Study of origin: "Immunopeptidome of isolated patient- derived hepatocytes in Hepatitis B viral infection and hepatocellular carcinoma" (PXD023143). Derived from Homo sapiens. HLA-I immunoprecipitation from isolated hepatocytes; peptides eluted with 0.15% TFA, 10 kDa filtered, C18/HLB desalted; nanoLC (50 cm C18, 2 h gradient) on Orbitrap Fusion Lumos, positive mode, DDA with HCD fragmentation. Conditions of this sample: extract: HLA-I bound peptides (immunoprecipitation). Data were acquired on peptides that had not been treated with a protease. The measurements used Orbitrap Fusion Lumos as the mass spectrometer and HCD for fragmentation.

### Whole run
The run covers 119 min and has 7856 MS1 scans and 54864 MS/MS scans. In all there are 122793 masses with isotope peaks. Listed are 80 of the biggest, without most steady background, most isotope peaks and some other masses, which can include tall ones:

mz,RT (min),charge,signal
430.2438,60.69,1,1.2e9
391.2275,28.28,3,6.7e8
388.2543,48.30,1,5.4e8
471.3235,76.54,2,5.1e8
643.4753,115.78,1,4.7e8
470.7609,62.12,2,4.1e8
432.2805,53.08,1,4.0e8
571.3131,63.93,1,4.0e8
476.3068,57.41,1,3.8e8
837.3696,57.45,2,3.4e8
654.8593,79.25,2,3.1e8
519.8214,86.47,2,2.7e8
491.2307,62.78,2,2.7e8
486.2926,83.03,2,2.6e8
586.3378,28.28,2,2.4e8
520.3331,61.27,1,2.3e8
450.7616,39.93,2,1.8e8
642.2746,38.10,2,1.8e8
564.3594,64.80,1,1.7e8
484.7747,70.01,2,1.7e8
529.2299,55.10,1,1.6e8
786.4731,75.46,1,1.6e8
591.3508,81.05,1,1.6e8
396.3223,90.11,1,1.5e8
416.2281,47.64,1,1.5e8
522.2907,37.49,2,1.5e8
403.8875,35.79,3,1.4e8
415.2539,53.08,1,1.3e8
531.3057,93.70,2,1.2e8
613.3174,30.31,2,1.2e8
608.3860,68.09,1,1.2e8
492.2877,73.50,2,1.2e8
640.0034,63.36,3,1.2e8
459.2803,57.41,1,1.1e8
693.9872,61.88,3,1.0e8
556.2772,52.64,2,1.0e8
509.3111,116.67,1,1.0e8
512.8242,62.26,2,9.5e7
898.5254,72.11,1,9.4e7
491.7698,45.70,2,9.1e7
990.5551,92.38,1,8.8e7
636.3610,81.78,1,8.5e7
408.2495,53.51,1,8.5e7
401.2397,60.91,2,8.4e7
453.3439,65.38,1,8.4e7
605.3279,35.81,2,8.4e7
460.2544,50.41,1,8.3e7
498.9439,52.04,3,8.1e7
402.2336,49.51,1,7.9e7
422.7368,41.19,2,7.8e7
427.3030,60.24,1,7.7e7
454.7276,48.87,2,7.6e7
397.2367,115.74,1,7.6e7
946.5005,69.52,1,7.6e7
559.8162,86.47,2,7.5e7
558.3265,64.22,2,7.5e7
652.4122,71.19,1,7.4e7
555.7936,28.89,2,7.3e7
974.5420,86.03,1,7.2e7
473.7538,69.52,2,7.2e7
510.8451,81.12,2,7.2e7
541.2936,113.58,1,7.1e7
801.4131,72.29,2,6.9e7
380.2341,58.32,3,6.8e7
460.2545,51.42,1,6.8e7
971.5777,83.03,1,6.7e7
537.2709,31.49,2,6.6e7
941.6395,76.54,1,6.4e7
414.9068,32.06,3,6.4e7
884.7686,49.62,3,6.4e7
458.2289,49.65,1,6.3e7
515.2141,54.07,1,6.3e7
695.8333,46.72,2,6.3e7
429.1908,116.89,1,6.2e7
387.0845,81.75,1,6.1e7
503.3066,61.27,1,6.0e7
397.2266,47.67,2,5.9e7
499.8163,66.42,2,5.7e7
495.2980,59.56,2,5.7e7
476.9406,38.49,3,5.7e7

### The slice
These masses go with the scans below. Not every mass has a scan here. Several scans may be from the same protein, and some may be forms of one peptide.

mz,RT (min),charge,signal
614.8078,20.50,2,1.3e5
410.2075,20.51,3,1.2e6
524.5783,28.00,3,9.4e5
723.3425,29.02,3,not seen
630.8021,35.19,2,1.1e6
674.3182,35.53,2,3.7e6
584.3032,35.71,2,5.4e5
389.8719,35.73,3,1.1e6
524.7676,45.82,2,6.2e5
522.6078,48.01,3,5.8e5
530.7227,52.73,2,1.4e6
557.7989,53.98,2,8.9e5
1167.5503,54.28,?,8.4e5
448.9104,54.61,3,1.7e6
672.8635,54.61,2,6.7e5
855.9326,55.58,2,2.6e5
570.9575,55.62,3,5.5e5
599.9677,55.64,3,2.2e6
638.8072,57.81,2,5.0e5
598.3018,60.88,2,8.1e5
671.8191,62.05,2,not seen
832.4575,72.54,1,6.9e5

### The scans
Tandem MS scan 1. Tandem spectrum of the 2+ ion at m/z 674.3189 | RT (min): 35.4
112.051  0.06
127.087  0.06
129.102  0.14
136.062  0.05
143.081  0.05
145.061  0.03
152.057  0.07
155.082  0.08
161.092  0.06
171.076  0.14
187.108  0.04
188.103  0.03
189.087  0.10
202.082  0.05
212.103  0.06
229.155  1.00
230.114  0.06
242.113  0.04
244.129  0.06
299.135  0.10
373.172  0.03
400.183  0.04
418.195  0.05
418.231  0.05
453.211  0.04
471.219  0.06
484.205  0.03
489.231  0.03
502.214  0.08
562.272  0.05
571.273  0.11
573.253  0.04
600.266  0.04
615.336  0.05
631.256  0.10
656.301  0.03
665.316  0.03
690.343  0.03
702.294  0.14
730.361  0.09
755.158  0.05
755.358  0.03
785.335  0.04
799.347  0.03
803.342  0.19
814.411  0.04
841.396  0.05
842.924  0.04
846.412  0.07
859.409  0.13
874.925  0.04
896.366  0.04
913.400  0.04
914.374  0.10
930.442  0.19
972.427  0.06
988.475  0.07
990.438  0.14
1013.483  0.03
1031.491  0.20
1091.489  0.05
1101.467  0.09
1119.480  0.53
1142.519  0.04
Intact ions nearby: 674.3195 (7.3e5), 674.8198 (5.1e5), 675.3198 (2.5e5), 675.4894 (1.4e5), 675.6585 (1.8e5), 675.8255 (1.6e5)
Explained peaks: a2 = 161.092 | b2-H2O = 171.076 | b2 = 189.087 | int TQ-H2O = 212.103 | y2 = 229.155 | int TQ = 230.114 | int DK = 244.129 | b3-H2O = 299.135 | int EDK = 373.172 | b4-H2O = 400.183 | b4 = 418.195 | b5-H2O = 471.219 | b5 = 489.231 | int EDKE = 502.214 | y10-H2O++ = 571.273 | b6-H2O = 600.266 | y5 = 615.336 | precursor-H2O++ = 665.316 | y6 = 730.361 | y7-H2O = 841.396 | y7 = 859.409 | y8 = 930.442 | b9-H2O = 972.427 | b9 = 990.438 | y9-H2O = 1013.483 | y9 = 1031.491 | a10 = 1091.489 | b10-H2O = 1101.467 | b10 = 1119.480 | y10-NH3 = 1142.519
Leading candidate: STQTAEDKEEPL (prob. 99%)
From: Heat shock protein 75 kDa, mitochondrial (TRAP1, Q12931)

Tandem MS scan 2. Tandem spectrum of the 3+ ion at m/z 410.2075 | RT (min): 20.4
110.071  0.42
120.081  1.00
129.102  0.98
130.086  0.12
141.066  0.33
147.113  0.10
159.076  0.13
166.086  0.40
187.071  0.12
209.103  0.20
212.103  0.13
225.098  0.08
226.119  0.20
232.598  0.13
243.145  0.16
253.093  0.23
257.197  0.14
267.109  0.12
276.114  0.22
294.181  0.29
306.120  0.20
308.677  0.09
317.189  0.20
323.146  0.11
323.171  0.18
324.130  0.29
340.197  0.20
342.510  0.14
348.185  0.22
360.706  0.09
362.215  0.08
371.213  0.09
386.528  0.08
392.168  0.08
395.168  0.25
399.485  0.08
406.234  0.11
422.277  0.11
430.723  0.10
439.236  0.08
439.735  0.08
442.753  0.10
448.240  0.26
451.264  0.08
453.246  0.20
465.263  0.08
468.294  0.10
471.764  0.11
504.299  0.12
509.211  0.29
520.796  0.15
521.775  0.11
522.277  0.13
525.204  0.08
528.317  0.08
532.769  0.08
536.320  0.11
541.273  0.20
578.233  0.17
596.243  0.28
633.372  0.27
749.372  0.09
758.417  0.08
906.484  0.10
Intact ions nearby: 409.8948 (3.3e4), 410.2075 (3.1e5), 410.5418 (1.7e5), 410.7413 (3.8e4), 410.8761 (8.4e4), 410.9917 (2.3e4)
Explained peaks: imm. H = 110.071 | imm. F = 120.081 | a2 = 159.076 | y1 = 166.086 | b2 = 187.071 | int HA = 209.103 | int PN = 212.103 | int DH-CO = 225.098 | int NK = 243.145 | int DH = 253.093 | int KK = 257.197 | y2 = 294.181 | b3-H2O = 306.120 | y5-NH3++ = 308.677 | y5++ = 317.189 | int HAN = 323.146 | b3 = 324.130 | int PNK = 340.197 | y9+++ = 348.185 | y6++ = 360.706 | y10+++ = 386.528 | b4 = 395.168 | y3 = 422.277 | y8++ = 453.246 | int PNKK = 468.294 | b5 = 509.211 | y9++ = 521.775 | y9++ iso1 = 522.277 | y4 = 536.320 | b6-H2O = 578.233 | b6 = 596.243 | y5 = 633.372
Leading candidate: ADHANSPNKKF (prob. 99%)
From: Trifunctional enzyme subunit alpha, mitochondrial (HADHA, P40939)

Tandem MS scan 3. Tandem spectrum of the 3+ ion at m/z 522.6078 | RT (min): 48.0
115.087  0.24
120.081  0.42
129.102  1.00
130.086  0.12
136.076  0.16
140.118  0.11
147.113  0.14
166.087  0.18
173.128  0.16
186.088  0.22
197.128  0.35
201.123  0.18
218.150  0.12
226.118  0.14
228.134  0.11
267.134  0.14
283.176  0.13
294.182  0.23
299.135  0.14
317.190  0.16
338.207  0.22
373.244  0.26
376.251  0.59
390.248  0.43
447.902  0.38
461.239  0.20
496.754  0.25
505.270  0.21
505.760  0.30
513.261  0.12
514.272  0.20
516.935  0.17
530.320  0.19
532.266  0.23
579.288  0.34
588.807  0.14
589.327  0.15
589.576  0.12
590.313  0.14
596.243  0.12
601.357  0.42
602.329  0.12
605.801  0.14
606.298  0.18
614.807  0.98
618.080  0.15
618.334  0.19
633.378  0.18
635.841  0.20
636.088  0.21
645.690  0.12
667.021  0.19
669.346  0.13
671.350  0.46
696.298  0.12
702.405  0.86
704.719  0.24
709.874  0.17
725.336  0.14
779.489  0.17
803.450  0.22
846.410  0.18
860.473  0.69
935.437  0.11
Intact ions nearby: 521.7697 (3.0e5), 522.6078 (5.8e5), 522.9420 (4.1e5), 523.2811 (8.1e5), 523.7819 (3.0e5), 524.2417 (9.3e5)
Relative to scan 2, the neutral mass is about 337.20 Da heavier. Shared peaks include scan 2's y1, y2, y5 and y5++. Moved by the same mass: that scan's b5 to 846.410 (b8 here).
Explained peaks: imm. F = 120.081 | y1 = 166.087 | a2 = 197.128 | y2 = 294.182 | int NSP = 299.135 | y5++ = 317.190 | b3 = 338.207 | y12+++ = 447.902 | y9-NH3++ = 513.261 | precursor-NH3+++ = 516.935 | y10++ = 579.288 | y11-H2O++ = 605.801 | y11-NH3++ = 606.298 | y11++ = 614.807 | y5 = 633.378 | y12++ = 671.350 | b8 = 846.410
Leading candidate: [Gln->pyro-Glu]-QLLADHANSPNKKF (prob. 99%)
From: Trifunctional enzyme subunit alpha, mitochondrial (HADHA, P40939)

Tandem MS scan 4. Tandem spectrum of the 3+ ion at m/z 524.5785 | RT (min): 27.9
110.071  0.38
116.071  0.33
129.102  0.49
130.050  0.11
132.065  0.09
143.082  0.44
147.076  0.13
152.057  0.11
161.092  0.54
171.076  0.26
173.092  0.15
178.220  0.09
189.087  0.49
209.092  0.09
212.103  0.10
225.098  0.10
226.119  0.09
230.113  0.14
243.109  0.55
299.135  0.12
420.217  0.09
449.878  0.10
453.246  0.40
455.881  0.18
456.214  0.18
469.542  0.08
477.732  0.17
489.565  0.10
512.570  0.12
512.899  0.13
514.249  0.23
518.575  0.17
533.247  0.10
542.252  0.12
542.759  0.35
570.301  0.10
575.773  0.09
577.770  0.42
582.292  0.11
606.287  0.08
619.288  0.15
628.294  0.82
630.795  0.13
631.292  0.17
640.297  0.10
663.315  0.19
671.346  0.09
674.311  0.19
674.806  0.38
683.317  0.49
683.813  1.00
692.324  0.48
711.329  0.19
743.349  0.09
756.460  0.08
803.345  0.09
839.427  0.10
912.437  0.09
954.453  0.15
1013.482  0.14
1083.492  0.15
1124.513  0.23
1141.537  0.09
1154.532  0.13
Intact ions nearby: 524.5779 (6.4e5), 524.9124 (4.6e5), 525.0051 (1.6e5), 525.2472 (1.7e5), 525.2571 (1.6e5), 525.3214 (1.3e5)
Relative to scan 1, this peptide measures about 224.09 Da heavier. Shared peaks include scan 1's b2. Moved by the same mass: scan 1's y2 to 453.246 (y4 here), y5 to 839.427 (y7 here), y6 to 954.453 (y8 here), y7 to 1083.492 (y9 here), y8 to 1154.532 (y10 here).
Explained peaks: imm. H = 110.071 | a2 = 161.092 | b2-H2O = 171.076 | int TA = 173.092 | b2 = 189.087 | int TQ-H2O = 212.103 | y2-H2O = 225.098 | int TQ = 230.113 | y2 = 243.109 | b3-H2O = 299.135 | y7++ = 420.217 | y4 = 453.246 | y8++ = 477.732 | precursor-H2O+++ = 518.575 | y9-H2O++ = 533.247 | y9++ = 542.252 | y10++ = 577.770 | y5 = 582.292 | y11-H2O++ = 619.288 | y11++ = 628.294 | y12-H2O++ = 683.317 | y12-NH3++ = 683.813 | y12++ = 692.324 | y6 = 711.329 | y7 = 839.427 | y8 = 954.453 | y9 = 1083.492 | y10 = 1154.532
Leading candidate: STQTAEDKEEPLHS (prob. 99%)
From: Heat shock protein 75 kDa, mitochondrial (TRAP1, Q12931)

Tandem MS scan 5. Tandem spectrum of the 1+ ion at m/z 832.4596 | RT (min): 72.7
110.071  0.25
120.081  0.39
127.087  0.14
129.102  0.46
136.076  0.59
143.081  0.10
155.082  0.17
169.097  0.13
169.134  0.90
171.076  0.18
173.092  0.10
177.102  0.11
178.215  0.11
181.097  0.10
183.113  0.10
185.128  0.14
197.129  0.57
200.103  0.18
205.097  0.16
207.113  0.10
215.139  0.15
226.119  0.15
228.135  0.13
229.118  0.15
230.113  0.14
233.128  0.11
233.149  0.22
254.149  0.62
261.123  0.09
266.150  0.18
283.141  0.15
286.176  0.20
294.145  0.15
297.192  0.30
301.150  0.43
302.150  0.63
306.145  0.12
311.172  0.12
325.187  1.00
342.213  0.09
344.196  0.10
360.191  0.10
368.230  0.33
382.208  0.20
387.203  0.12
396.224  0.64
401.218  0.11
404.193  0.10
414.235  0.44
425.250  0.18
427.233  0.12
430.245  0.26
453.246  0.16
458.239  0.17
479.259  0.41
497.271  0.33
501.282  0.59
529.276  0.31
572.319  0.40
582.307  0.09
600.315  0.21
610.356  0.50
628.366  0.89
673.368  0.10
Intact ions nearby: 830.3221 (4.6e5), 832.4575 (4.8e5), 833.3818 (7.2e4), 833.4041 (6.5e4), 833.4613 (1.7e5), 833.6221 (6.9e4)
Explained peaks: imm. F = 120.081 | a2 = 177.102 | int GAA = 200.103 | b2 = 205.097 | y2-H2O = 215.139 | int VGA = 228.135 | y2 = 233.149 | int PVG = 254.149 | y3-H2O = 286.176 | int GAAT = 301.150 | b3 = 302.150 | int PVGA = 325.187 | int FPV = 344.196 | int PVGAA = 396.224 | b4 = 401.218 | y5-H2O = 414.235 | a5 = 430.245 | b5 = 458.239 | int PVGAAT = 497.271 | a6 = 501.282 | b6 = 529.276 | a7 = 572.319 | b7-H2O = 582.307 | b7 = 600.315 | y7-H2O = 610.356 | y7 = 628.366
Leading candidate: GFPVGAATL (prob. 99%)
From: Trifunctional enzyme subunit alpha, mitochondrial (HADHA, P40939)

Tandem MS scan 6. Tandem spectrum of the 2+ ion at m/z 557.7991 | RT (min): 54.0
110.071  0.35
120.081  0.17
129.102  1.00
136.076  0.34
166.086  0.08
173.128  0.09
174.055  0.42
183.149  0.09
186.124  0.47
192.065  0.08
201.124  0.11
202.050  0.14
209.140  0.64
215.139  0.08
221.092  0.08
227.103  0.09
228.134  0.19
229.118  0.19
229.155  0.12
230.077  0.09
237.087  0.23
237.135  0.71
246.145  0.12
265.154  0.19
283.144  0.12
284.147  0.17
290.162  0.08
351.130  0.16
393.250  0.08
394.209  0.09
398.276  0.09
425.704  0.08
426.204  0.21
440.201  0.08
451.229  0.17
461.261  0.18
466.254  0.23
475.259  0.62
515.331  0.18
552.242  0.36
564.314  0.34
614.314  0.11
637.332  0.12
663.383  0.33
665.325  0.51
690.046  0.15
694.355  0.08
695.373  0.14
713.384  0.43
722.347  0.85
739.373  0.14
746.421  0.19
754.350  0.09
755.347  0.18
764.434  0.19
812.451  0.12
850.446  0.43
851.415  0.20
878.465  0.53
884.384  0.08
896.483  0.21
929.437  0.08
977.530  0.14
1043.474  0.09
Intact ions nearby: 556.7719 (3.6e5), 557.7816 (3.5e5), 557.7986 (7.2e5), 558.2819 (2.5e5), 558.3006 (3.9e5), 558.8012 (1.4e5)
Explained peaks: imm. H = 110.071 | imm. F = 120.081 | y1 = 166.086 | int GK = 186.124 | int DL-CO = 201.124 | a2 = 209.140 | int DL = 229.118 | b2 = 237.135 | y2 = 265.154 | b3-H2O = 290.162 | y3 = 393.250 | int LGKV = 398.276 | b9-H2O++ = 466.254 | b9++ = 475.259 | b5 = 552.242 | a6 = 637.332 | b6 = 665.325 | a7 = 694.355 | b7 = 722.347 | b8 = 850.446 | y8 = 878.465 | y9 = 977.530
Leading candidate: HVAEDLGKVF (prob. 99%)
From: Trifunctional enzyme subunit alpha, mitochondrial (HADHA, P40939)

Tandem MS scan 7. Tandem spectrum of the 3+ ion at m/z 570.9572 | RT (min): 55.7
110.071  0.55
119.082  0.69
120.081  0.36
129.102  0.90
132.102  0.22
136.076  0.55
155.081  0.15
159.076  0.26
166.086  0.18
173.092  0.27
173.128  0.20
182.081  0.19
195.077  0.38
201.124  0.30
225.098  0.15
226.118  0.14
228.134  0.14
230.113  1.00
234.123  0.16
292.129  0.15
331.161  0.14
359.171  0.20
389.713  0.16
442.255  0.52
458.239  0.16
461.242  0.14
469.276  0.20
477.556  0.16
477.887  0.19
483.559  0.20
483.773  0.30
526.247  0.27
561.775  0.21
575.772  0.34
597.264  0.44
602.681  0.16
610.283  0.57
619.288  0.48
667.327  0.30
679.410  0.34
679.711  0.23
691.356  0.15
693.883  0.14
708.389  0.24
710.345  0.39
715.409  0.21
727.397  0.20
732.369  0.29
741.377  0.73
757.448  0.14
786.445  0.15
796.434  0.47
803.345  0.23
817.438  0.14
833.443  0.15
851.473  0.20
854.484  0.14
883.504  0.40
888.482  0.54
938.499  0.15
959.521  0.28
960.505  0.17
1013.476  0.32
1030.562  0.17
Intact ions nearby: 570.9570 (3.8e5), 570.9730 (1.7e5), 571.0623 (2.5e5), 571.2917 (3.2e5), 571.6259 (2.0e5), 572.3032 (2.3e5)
Explained peaks: imm. H = 110.071 | y1 = 132.102 | b2 = 230.113 | b3 = 331.161 | y4 = 469.276 | y6 = 679.410 | y13-H2O++ = 732.369 | y13++ = 741.377
Leading candidate: TQTAEDKEEPLHSII (prob. 90%)
From: Heat shock protein 75 kDa, mitochondrial (TRAP1, Q12931)

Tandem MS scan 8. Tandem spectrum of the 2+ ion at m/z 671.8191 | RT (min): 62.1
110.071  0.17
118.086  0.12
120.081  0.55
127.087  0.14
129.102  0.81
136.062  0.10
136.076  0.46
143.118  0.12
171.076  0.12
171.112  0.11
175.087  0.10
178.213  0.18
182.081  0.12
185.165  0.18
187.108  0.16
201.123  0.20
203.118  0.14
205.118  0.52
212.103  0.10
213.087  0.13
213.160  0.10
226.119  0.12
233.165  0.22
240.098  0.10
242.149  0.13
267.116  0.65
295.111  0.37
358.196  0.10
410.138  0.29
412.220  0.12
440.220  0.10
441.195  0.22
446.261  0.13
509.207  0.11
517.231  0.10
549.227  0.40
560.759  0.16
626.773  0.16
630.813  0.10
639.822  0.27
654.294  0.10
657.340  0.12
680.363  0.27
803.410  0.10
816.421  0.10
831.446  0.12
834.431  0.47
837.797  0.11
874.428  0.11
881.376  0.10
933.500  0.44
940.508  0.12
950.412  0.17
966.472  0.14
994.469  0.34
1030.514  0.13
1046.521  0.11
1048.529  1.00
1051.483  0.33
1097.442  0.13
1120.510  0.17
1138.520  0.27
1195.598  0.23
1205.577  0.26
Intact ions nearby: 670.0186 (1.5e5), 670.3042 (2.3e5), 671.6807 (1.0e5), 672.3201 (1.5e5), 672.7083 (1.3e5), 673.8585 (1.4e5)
Explained peaks: y1 = 118.086 | imm. F = 120.081 | int LG-CO = 143.118 | int LG = 171.112 | y2-H2O = 187.108 | y2 = 205.118 | a2 = 267.116 | b2 = 295.111 | b3 = 410.138 | b7++ = 441.195 | b4 = 509.207 | b10-H2O++ = 560.759 | precursor-CH4SO++ = 639.822 | y8-H2O = 816.421 | y8 = 834.431 | b7 = 881.376 | y9 = 933.500 | a8 = 966.472 | b8 = 994.469 | y10-H2O = 1030.514 | y10 = 1048.529 | b9 = 1051.483 | b10-H2O = 1120.510 | b10 = 1138.520 | y11 = 1195.598
Leading candidate: M[Oxidation]FDVSRELGSSV (prob. 99%)
From: Heat shock protein 75 kDa, mitochondrial (TRAP1, Q12931)

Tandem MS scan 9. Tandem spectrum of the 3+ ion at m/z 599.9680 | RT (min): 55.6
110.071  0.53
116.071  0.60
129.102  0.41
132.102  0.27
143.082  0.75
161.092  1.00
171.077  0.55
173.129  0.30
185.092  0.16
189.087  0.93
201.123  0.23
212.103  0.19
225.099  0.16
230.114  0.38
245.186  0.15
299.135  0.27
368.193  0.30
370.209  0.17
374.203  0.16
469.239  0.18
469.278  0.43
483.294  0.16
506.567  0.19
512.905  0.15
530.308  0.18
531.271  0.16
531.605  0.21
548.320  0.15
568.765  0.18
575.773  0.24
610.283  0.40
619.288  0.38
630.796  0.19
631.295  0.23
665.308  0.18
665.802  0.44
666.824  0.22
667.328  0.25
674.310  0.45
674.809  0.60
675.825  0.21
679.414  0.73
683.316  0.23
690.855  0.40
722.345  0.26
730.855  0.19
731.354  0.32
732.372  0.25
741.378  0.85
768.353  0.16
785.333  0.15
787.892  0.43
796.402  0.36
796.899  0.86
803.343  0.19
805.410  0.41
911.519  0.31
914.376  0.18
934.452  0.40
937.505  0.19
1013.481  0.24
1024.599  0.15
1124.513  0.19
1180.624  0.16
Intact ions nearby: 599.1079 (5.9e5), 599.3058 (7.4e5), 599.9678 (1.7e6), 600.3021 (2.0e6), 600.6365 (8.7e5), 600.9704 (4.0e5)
Relative to scan 7, this peptide measures about 87.03 Da heavier. The peaks in common include scan 7's y1, y4, y6 and y13++.
Explained peaks: imm. H = 110.071 | y1 = 132.102 | a2 = 161.092 | b2-H2O = 171.077 | int SI-CO = 173.129 | b2 = 189.087 | int SI = 201.123 | int TQ-H2O = 212.103 | int HS = 225.099 | int TQ = 230.114 | y2 = 245.186 | b3-H2O = 299.135 | y4 = 469.278 | int PLHSI = 548.320 | b12++ = 665.308 | y6 = 679.414 | y12++ = 690.855 | y13-H2O++ = 732.372 | y13++ = 741.378 | b14-H2O++ = 768.353 | y14-H2O++ = 796.402 | y14-NH3++ = 796.899 | y14++ = 805.410 | y8 = 937.505 | y10 = 1180.624
Leading candidate: STQTAEDKEEPLHSII (prob. 99%)
From: Heat shock protein 75 kDa, mitochondrial (TRAP1, Q12931)

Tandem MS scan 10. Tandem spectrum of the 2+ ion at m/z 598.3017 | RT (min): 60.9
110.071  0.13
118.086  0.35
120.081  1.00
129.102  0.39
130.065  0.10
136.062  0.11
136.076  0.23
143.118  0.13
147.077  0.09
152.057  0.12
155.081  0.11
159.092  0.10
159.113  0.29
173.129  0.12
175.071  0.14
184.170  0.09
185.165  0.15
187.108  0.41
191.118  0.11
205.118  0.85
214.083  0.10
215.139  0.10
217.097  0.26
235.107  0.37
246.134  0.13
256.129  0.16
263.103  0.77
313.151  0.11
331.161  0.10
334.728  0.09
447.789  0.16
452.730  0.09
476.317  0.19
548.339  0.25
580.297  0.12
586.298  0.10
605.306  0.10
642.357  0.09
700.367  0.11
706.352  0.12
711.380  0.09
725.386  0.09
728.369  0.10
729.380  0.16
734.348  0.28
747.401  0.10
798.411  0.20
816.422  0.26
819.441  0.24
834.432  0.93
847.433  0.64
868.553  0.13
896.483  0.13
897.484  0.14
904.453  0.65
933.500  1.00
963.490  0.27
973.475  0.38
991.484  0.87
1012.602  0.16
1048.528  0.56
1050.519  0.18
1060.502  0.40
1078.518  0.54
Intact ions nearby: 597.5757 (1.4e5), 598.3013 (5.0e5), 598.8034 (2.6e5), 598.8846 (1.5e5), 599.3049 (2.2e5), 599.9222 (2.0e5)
Against scan 8, this peptide measures about 147.03 Da lighter. Shared peaks include that scan's y1, y2, y8, y9 and y10. Shifted by that mass: scan 8's b3 to 263.103 (b2 here), b7 to 734.348 (b6 here), b8 to 847.433 (b7 here), b9 to 904.453 (b8 here), b10 to 991.484 (b9 here).
Explained peaks: y1 = 118.086 | imm. F = 120.081 | int SS-CO = 147.077 | int SS = 175.071 | y2-H2O = 187.108 | y2 = 205.118 | a2 = 235.107 | b2 = 263.103 | y4-H2O = 331.161 | b8++ = 452.730 | b5 = 605.306 | a6 = 706.352 | b6 = 734.348 | y7 = 747.401 | y8-H2O = 816.422 | a7 = 819.441 | y8 = 834.432 | b7 = 847.433 | b8 = 904.453 | y9 = 933.500 | a9 = 963.490 | b9-H2O = 973.475 | b9 = 991.484 | y10 = 1048.528 | a10 = 1050.519 | b10-H2O = 1060.502 | b10 = 1078.518
Leading candidate: FDVSRELGSSV (prob. 99%)
From: Heat shock protein 75 kDa, mitochondrial (TRAP1, Q12931)

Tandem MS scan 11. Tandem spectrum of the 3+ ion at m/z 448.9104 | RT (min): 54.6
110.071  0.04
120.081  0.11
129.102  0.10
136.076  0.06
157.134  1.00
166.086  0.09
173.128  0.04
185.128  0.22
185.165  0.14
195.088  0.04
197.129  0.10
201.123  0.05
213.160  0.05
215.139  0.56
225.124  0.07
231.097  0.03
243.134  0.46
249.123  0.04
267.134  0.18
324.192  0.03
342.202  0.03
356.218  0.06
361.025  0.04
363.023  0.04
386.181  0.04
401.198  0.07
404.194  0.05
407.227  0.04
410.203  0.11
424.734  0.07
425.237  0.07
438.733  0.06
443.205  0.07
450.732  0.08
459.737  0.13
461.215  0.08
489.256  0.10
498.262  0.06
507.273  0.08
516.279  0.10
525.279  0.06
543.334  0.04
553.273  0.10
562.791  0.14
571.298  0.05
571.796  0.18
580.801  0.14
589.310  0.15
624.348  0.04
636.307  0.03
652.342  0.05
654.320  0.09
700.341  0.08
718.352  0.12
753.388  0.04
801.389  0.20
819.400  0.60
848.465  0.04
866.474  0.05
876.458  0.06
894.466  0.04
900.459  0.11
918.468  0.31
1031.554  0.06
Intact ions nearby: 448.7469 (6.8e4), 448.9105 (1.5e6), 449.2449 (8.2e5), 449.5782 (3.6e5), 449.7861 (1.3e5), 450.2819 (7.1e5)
Explained peaks: imm. H = 110.071 | imm. F = 120.081 | a2 = 157.134 | y1 = 166.086 | int VT-CO = 173.128 | b2 = 185.128 | int LV-CO = 185.165 | int GH = 195.088 | int VT = 201.123 | int LV = 213.160 | int LE-CO = 215.139 | int LE-H2O = 225.124 | int TE = 231.097 | int LE = 243.134 | y2-H2O = 249.123 | y2 = 267.134 | int ELV-H2O = 324.192 | int ELV = 342.202 | int LEL = 356.218 | y3-H2O = 386.181 | y7-H2O++ = 401.198 | y3 = 404.194 | y7++ = 410.203 | y4-H2O = 443.205 | y8-H2O++ = 450.732 | y8++ = 459.737 | y4 = 461.215 | y9-H2O++ = 507.273 | y9++ = 516.279 | y5-H2O = 571.298 | y10-H2O++ = 571.796 | y10++ = 580.801 | y5 = 589.310 | y6-H2O = 700.341 | y6 = 718.352 | y7-H2O = 801.389 | y7 = 819.400 | y8-H2O = 900.459 | y8 = 918.468 | y9 = 1031.554
Leading candidate: ALELVTEKGHTF (prob. 99%)
From: Corrinoid adenosyltransferase MMAB (MMAB, Q96EY8)

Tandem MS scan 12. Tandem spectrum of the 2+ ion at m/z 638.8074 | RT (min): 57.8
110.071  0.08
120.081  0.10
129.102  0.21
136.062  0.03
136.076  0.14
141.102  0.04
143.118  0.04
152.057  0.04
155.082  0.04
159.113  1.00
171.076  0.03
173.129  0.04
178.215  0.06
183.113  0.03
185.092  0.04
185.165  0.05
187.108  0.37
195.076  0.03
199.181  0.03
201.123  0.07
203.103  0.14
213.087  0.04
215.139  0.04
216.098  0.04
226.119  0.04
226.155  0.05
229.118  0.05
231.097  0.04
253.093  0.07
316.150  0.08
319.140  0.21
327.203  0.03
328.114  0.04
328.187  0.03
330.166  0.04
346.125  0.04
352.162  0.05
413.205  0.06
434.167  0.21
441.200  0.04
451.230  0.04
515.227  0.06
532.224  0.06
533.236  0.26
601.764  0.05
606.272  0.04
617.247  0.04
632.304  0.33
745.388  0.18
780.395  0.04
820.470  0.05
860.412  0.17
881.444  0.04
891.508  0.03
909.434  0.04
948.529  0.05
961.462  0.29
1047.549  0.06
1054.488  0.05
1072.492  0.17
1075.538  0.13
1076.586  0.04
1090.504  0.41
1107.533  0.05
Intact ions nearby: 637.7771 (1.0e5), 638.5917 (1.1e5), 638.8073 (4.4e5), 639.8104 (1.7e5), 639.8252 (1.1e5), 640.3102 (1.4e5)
Explained peaks: imm. H = 110.071 | imm. Y = 136.076 | a2 = 159.113 | b2 = 187.108 | int VE-CO = 201.123 | int ET-CO = 203.103 | int ET-H2O = 213.087 | int VE = 229.118 | int ET = 231.097 | int DH = 253.093 | b3 = 316.150 | y2 = 319.140 | int ETD-H2O = 328.114 | int DIV = 328.187 | int VET = 330.166 | int ETD = 346.125 | int VDH = 352.162 | y3 = 434.167 | int VVDH = 451.230 | y4-H2O = 515.227 | b5 = 532.224 | y4 = 533.236 | y5 = 632.304 | y6 = 745.388 | y7 = 860.412 | y8 = 961.462 | y9-H2O = 1072.492 | y9 = 1090.504
Leading candidate: SVETDIVVDHY (prob. 99%)
From: Heat shock protein 75 kDa, mitochondrial (TRAP1, Q12931)

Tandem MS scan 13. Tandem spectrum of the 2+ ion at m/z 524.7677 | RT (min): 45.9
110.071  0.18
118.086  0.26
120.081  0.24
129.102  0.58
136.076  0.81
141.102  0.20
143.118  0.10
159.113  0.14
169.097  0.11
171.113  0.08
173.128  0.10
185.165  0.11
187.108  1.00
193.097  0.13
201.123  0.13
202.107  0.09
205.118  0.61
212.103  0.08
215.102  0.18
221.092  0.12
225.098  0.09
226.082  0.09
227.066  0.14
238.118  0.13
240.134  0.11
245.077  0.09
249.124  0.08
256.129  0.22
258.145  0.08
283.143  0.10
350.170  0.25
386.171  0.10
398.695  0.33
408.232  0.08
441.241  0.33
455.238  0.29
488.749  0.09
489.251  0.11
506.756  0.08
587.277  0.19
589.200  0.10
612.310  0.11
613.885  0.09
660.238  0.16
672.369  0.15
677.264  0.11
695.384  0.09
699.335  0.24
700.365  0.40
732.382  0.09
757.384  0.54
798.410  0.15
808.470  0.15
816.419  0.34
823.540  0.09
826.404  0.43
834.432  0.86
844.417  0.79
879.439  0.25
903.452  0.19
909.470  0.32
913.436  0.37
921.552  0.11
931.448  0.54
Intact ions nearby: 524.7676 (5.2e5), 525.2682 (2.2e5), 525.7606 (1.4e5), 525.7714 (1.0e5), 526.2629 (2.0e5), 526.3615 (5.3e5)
Compared with scan 10, this peptide measures about 147.07 Da lighter. Recurring here: that scan's y1, y2 and y8. Shifted by that mass: that scan's b6 to 587.277 (b5 here), b7 to 700.365 (b6 here), b8 to 757.384 (b7 here), b9 to 844.417 (b8 here), b10 to 931.448 (b9 here).
Explained peaks: y1 = 118.086 | int LG-CO = 143.118 | int LG = 171.113 | a2 = 187.108 | y2 = 205.118 | b2 = 215.102 | int LGS-H2O = 240.134 | int LGS = 258.145 | b5 = 587.277 | a6 = 672.369 | b6 = 700.365 | b7 = 757.384 | y8-H2O = 816.419 | b8-H2O = 826.404 | y8 = 834.432 | b8 = 844.417 | a9 = 903.452 | b9-H2O = 913.436 | b9 = 931.448
Leading candidate: DVSRELGSSV (prob. 99%)
From: Heat shock protein 75 kDa, mitochondrial (TRAP1, Q12931)

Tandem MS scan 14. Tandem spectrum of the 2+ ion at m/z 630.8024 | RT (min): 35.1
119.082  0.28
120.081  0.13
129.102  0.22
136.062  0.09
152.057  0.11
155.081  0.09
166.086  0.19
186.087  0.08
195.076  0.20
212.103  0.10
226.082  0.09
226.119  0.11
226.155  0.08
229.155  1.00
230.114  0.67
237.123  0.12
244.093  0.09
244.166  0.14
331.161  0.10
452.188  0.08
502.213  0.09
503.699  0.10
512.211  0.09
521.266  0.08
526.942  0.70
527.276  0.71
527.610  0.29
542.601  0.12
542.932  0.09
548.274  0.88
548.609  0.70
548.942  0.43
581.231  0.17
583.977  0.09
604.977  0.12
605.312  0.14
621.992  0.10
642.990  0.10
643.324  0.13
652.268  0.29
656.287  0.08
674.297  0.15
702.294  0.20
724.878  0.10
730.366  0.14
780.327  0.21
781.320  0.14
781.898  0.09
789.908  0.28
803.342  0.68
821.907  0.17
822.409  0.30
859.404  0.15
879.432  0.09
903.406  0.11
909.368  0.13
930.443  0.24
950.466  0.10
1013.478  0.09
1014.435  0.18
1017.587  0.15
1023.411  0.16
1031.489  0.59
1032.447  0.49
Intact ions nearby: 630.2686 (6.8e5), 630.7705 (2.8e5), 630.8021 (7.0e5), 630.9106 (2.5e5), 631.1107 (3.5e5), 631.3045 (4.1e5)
Relative to scan 1, this peptide measures about 87.03 Da lighter. Shared peaks include scan 1's y2, y6, y7, y8 and y9. Shifted by that mass: that scan's b4 to 331.161 (b3 here), b9 to 903.406 (b8 here), b10 to 1032.447 (b9 here).
Explained peaks: b2-H2O = 212.103 | y2 = 229.155 | b2 = 230.114 | b3 = 331.161 | int EDKE = 502.213 | y6 = 730.366 | y7 = 859.404 | b8 = 903.406 | y8 = 930.443 | y9-H2O = 1013.478 | b9-H2O = 1014.435 | y9 = 1031.489 | b9 = 1032.447
Leading candidate: TQTAEDKEEPL (prob. 99%)
From: Heat shock protein 75 kDa, mitochondrial (TRAP1, Q12931)

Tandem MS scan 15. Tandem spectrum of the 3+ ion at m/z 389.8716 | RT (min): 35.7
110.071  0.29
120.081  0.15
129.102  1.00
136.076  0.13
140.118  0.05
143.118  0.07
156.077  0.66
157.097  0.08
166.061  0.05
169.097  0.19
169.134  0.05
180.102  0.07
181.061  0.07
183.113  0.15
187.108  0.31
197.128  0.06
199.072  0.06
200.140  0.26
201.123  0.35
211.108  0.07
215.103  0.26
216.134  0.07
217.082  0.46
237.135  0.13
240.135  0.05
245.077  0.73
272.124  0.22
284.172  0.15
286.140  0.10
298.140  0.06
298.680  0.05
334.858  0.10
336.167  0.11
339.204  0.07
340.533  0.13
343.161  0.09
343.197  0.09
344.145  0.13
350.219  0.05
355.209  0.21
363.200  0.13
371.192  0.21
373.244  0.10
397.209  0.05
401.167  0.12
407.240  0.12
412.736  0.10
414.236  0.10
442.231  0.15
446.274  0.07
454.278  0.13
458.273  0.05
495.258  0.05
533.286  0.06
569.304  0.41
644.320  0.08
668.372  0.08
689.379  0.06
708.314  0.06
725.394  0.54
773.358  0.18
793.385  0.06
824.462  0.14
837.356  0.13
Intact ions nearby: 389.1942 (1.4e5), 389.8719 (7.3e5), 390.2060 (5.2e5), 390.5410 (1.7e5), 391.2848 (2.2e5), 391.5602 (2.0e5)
Explained peaks: imm. H = 110.071 | y1 = 156.077 | a2 = 187.108 | b2 = 215.103 | int GVD = 272.124 | y2 = 284.172 | int EVG = 286.140 | b3 = 344.145 | y3 = 355.209 | y7++ = 363.200 | int VGVD = 371.192 | int DEVG = 401.167 | y8++ = 412.736 | int DVAK = 414.236 | y4 = 454.278 | y5 = 569.304 | y6 = 668.372 | y7 = 725.394 | y8 = 824.462
Leading candidate: VDEVGVDVAKH (prob. 99%)
From: Trifunctional enzyme subunit alpha, mitochondrial (HADHA, P40939)

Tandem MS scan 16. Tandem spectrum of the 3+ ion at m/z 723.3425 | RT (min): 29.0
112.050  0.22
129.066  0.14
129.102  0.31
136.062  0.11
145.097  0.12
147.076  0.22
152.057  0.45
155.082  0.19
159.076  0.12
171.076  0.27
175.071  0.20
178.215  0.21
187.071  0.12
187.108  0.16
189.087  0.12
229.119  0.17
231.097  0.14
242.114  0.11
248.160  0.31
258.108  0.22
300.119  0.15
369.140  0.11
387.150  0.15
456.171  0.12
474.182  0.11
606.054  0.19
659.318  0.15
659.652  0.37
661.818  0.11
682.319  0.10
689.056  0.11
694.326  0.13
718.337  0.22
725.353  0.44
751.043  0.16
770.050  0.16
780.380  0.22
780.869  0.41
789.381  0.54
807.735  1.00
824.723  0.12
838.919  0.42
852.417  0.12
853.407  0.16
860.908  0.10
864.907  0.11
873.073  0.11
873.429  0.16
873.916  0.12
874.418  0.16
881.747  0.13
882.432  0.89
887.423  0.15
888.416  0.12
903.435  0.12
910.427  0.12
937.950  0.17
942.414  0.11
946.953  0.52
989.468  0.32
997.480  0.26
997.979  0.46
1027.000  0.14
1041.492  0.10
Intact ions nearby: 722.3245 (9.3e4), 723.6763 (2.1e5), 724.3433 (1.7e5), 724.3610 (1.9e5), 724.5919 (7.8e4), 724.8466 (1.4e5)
Explained peaks: y1-H2O = 129.102 | a2 = 147.076 | int ST-H2O = 171.076 | b2 = 175.071 | int SV = 187.108 | int ST = 189.087 | int TE = 231.097 | y2 = 248.160 | b3-H2O = 258.108 | b4-H2O = 387.150 | b5-H2O = 474.182 | y13++ = 725.353 | y14-H2O++ = 780.380 | y14-NH3++ = 780.869 | y14++ = 789.381 | y15++ = 838.919 | y7 = 852.417 | y16-H2O++ = 873.429 | y16-NH3++ = 873.916 | y16-NH3++ iso1 = 874.418 | y16++ = 882.432 | y17-H2O++ = 937.950 | y17++ = 946.953 | y8 = 989.468 | y18++ = 997.480 | y18++ iso1 = 997.979
Leading candidate: SSTESVQGSTSKHEFQAETK (prob. 99%)
From: Heat shock protein 75 kDa, mitochondrial (TRAP1, Q12931)

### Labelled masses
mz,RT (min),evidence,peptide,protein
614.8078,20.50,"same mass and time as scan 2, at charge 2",ADHANSPNKKF,HADHA
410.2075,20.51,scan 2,ADHANSPNKKF,HADHA
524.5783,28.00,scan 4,STQTAEDKEEPLHS,TRAP1
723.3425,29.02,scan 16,SSTESVQGSTSKHEFQAETK,TRAP1
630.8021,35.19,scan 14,TQTAEDKEEPL,TRAP1
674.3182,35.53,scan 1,STQTAEDKEEPL,TRAP1
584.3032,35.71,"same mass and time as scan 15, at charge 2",VDEVGVDVAKH,HADHA
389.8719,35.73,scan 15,VDEVGVDVAKH,HADHA
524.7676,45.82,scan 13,DVSRELGSSV,TRAP1
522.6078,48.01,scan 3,[Gln->pyro-Glu]-QLLADHANSPNKKF,HADHA
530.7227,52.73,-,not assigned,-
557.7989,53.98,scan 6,HVAEDLGKVF,HADHA
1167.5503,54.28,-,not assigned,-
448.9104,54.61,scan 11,ALELVTEKGHTF,MMAB
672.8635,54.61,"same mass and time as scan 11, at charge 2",ALELVTEKGHTF,MMAB
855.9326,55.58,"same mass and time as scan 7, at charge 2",TQTAEDKEEPLHSII,TRAP1
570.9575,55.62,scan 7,TQTAEDKEEPLHSII,TRAP1
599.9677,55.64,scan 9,STQTAEDKEEPLHSII,TRAP1
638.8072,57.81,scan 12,SVETDIVVDHY,TRAP1
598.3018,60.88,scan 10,FDVSRELGSSV,TRAP1
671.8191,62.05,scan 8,M[Oxidation]FDVSRELGSSV,TRAP1
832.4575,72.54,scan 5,GFPVGAATL,HADHA

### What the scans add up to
- Scans 1, 4, 7, 8, 9, 10, 12, 13, 14 and 16: 10 peptides of Heat shock protein 75 kDa, mitochondrial (TRAP1, Q12931). These scans cover residues 60-95, 352-363 and 549-559 of its 704 residues.
- Scans 2, 3, 5, 6 and 15: 5 peptides of Trifunctional enzyme subunit alpha, mitochondrial (HADHA, P40939). These scans cover residues 579-607 and 748-761 of its 763 residues.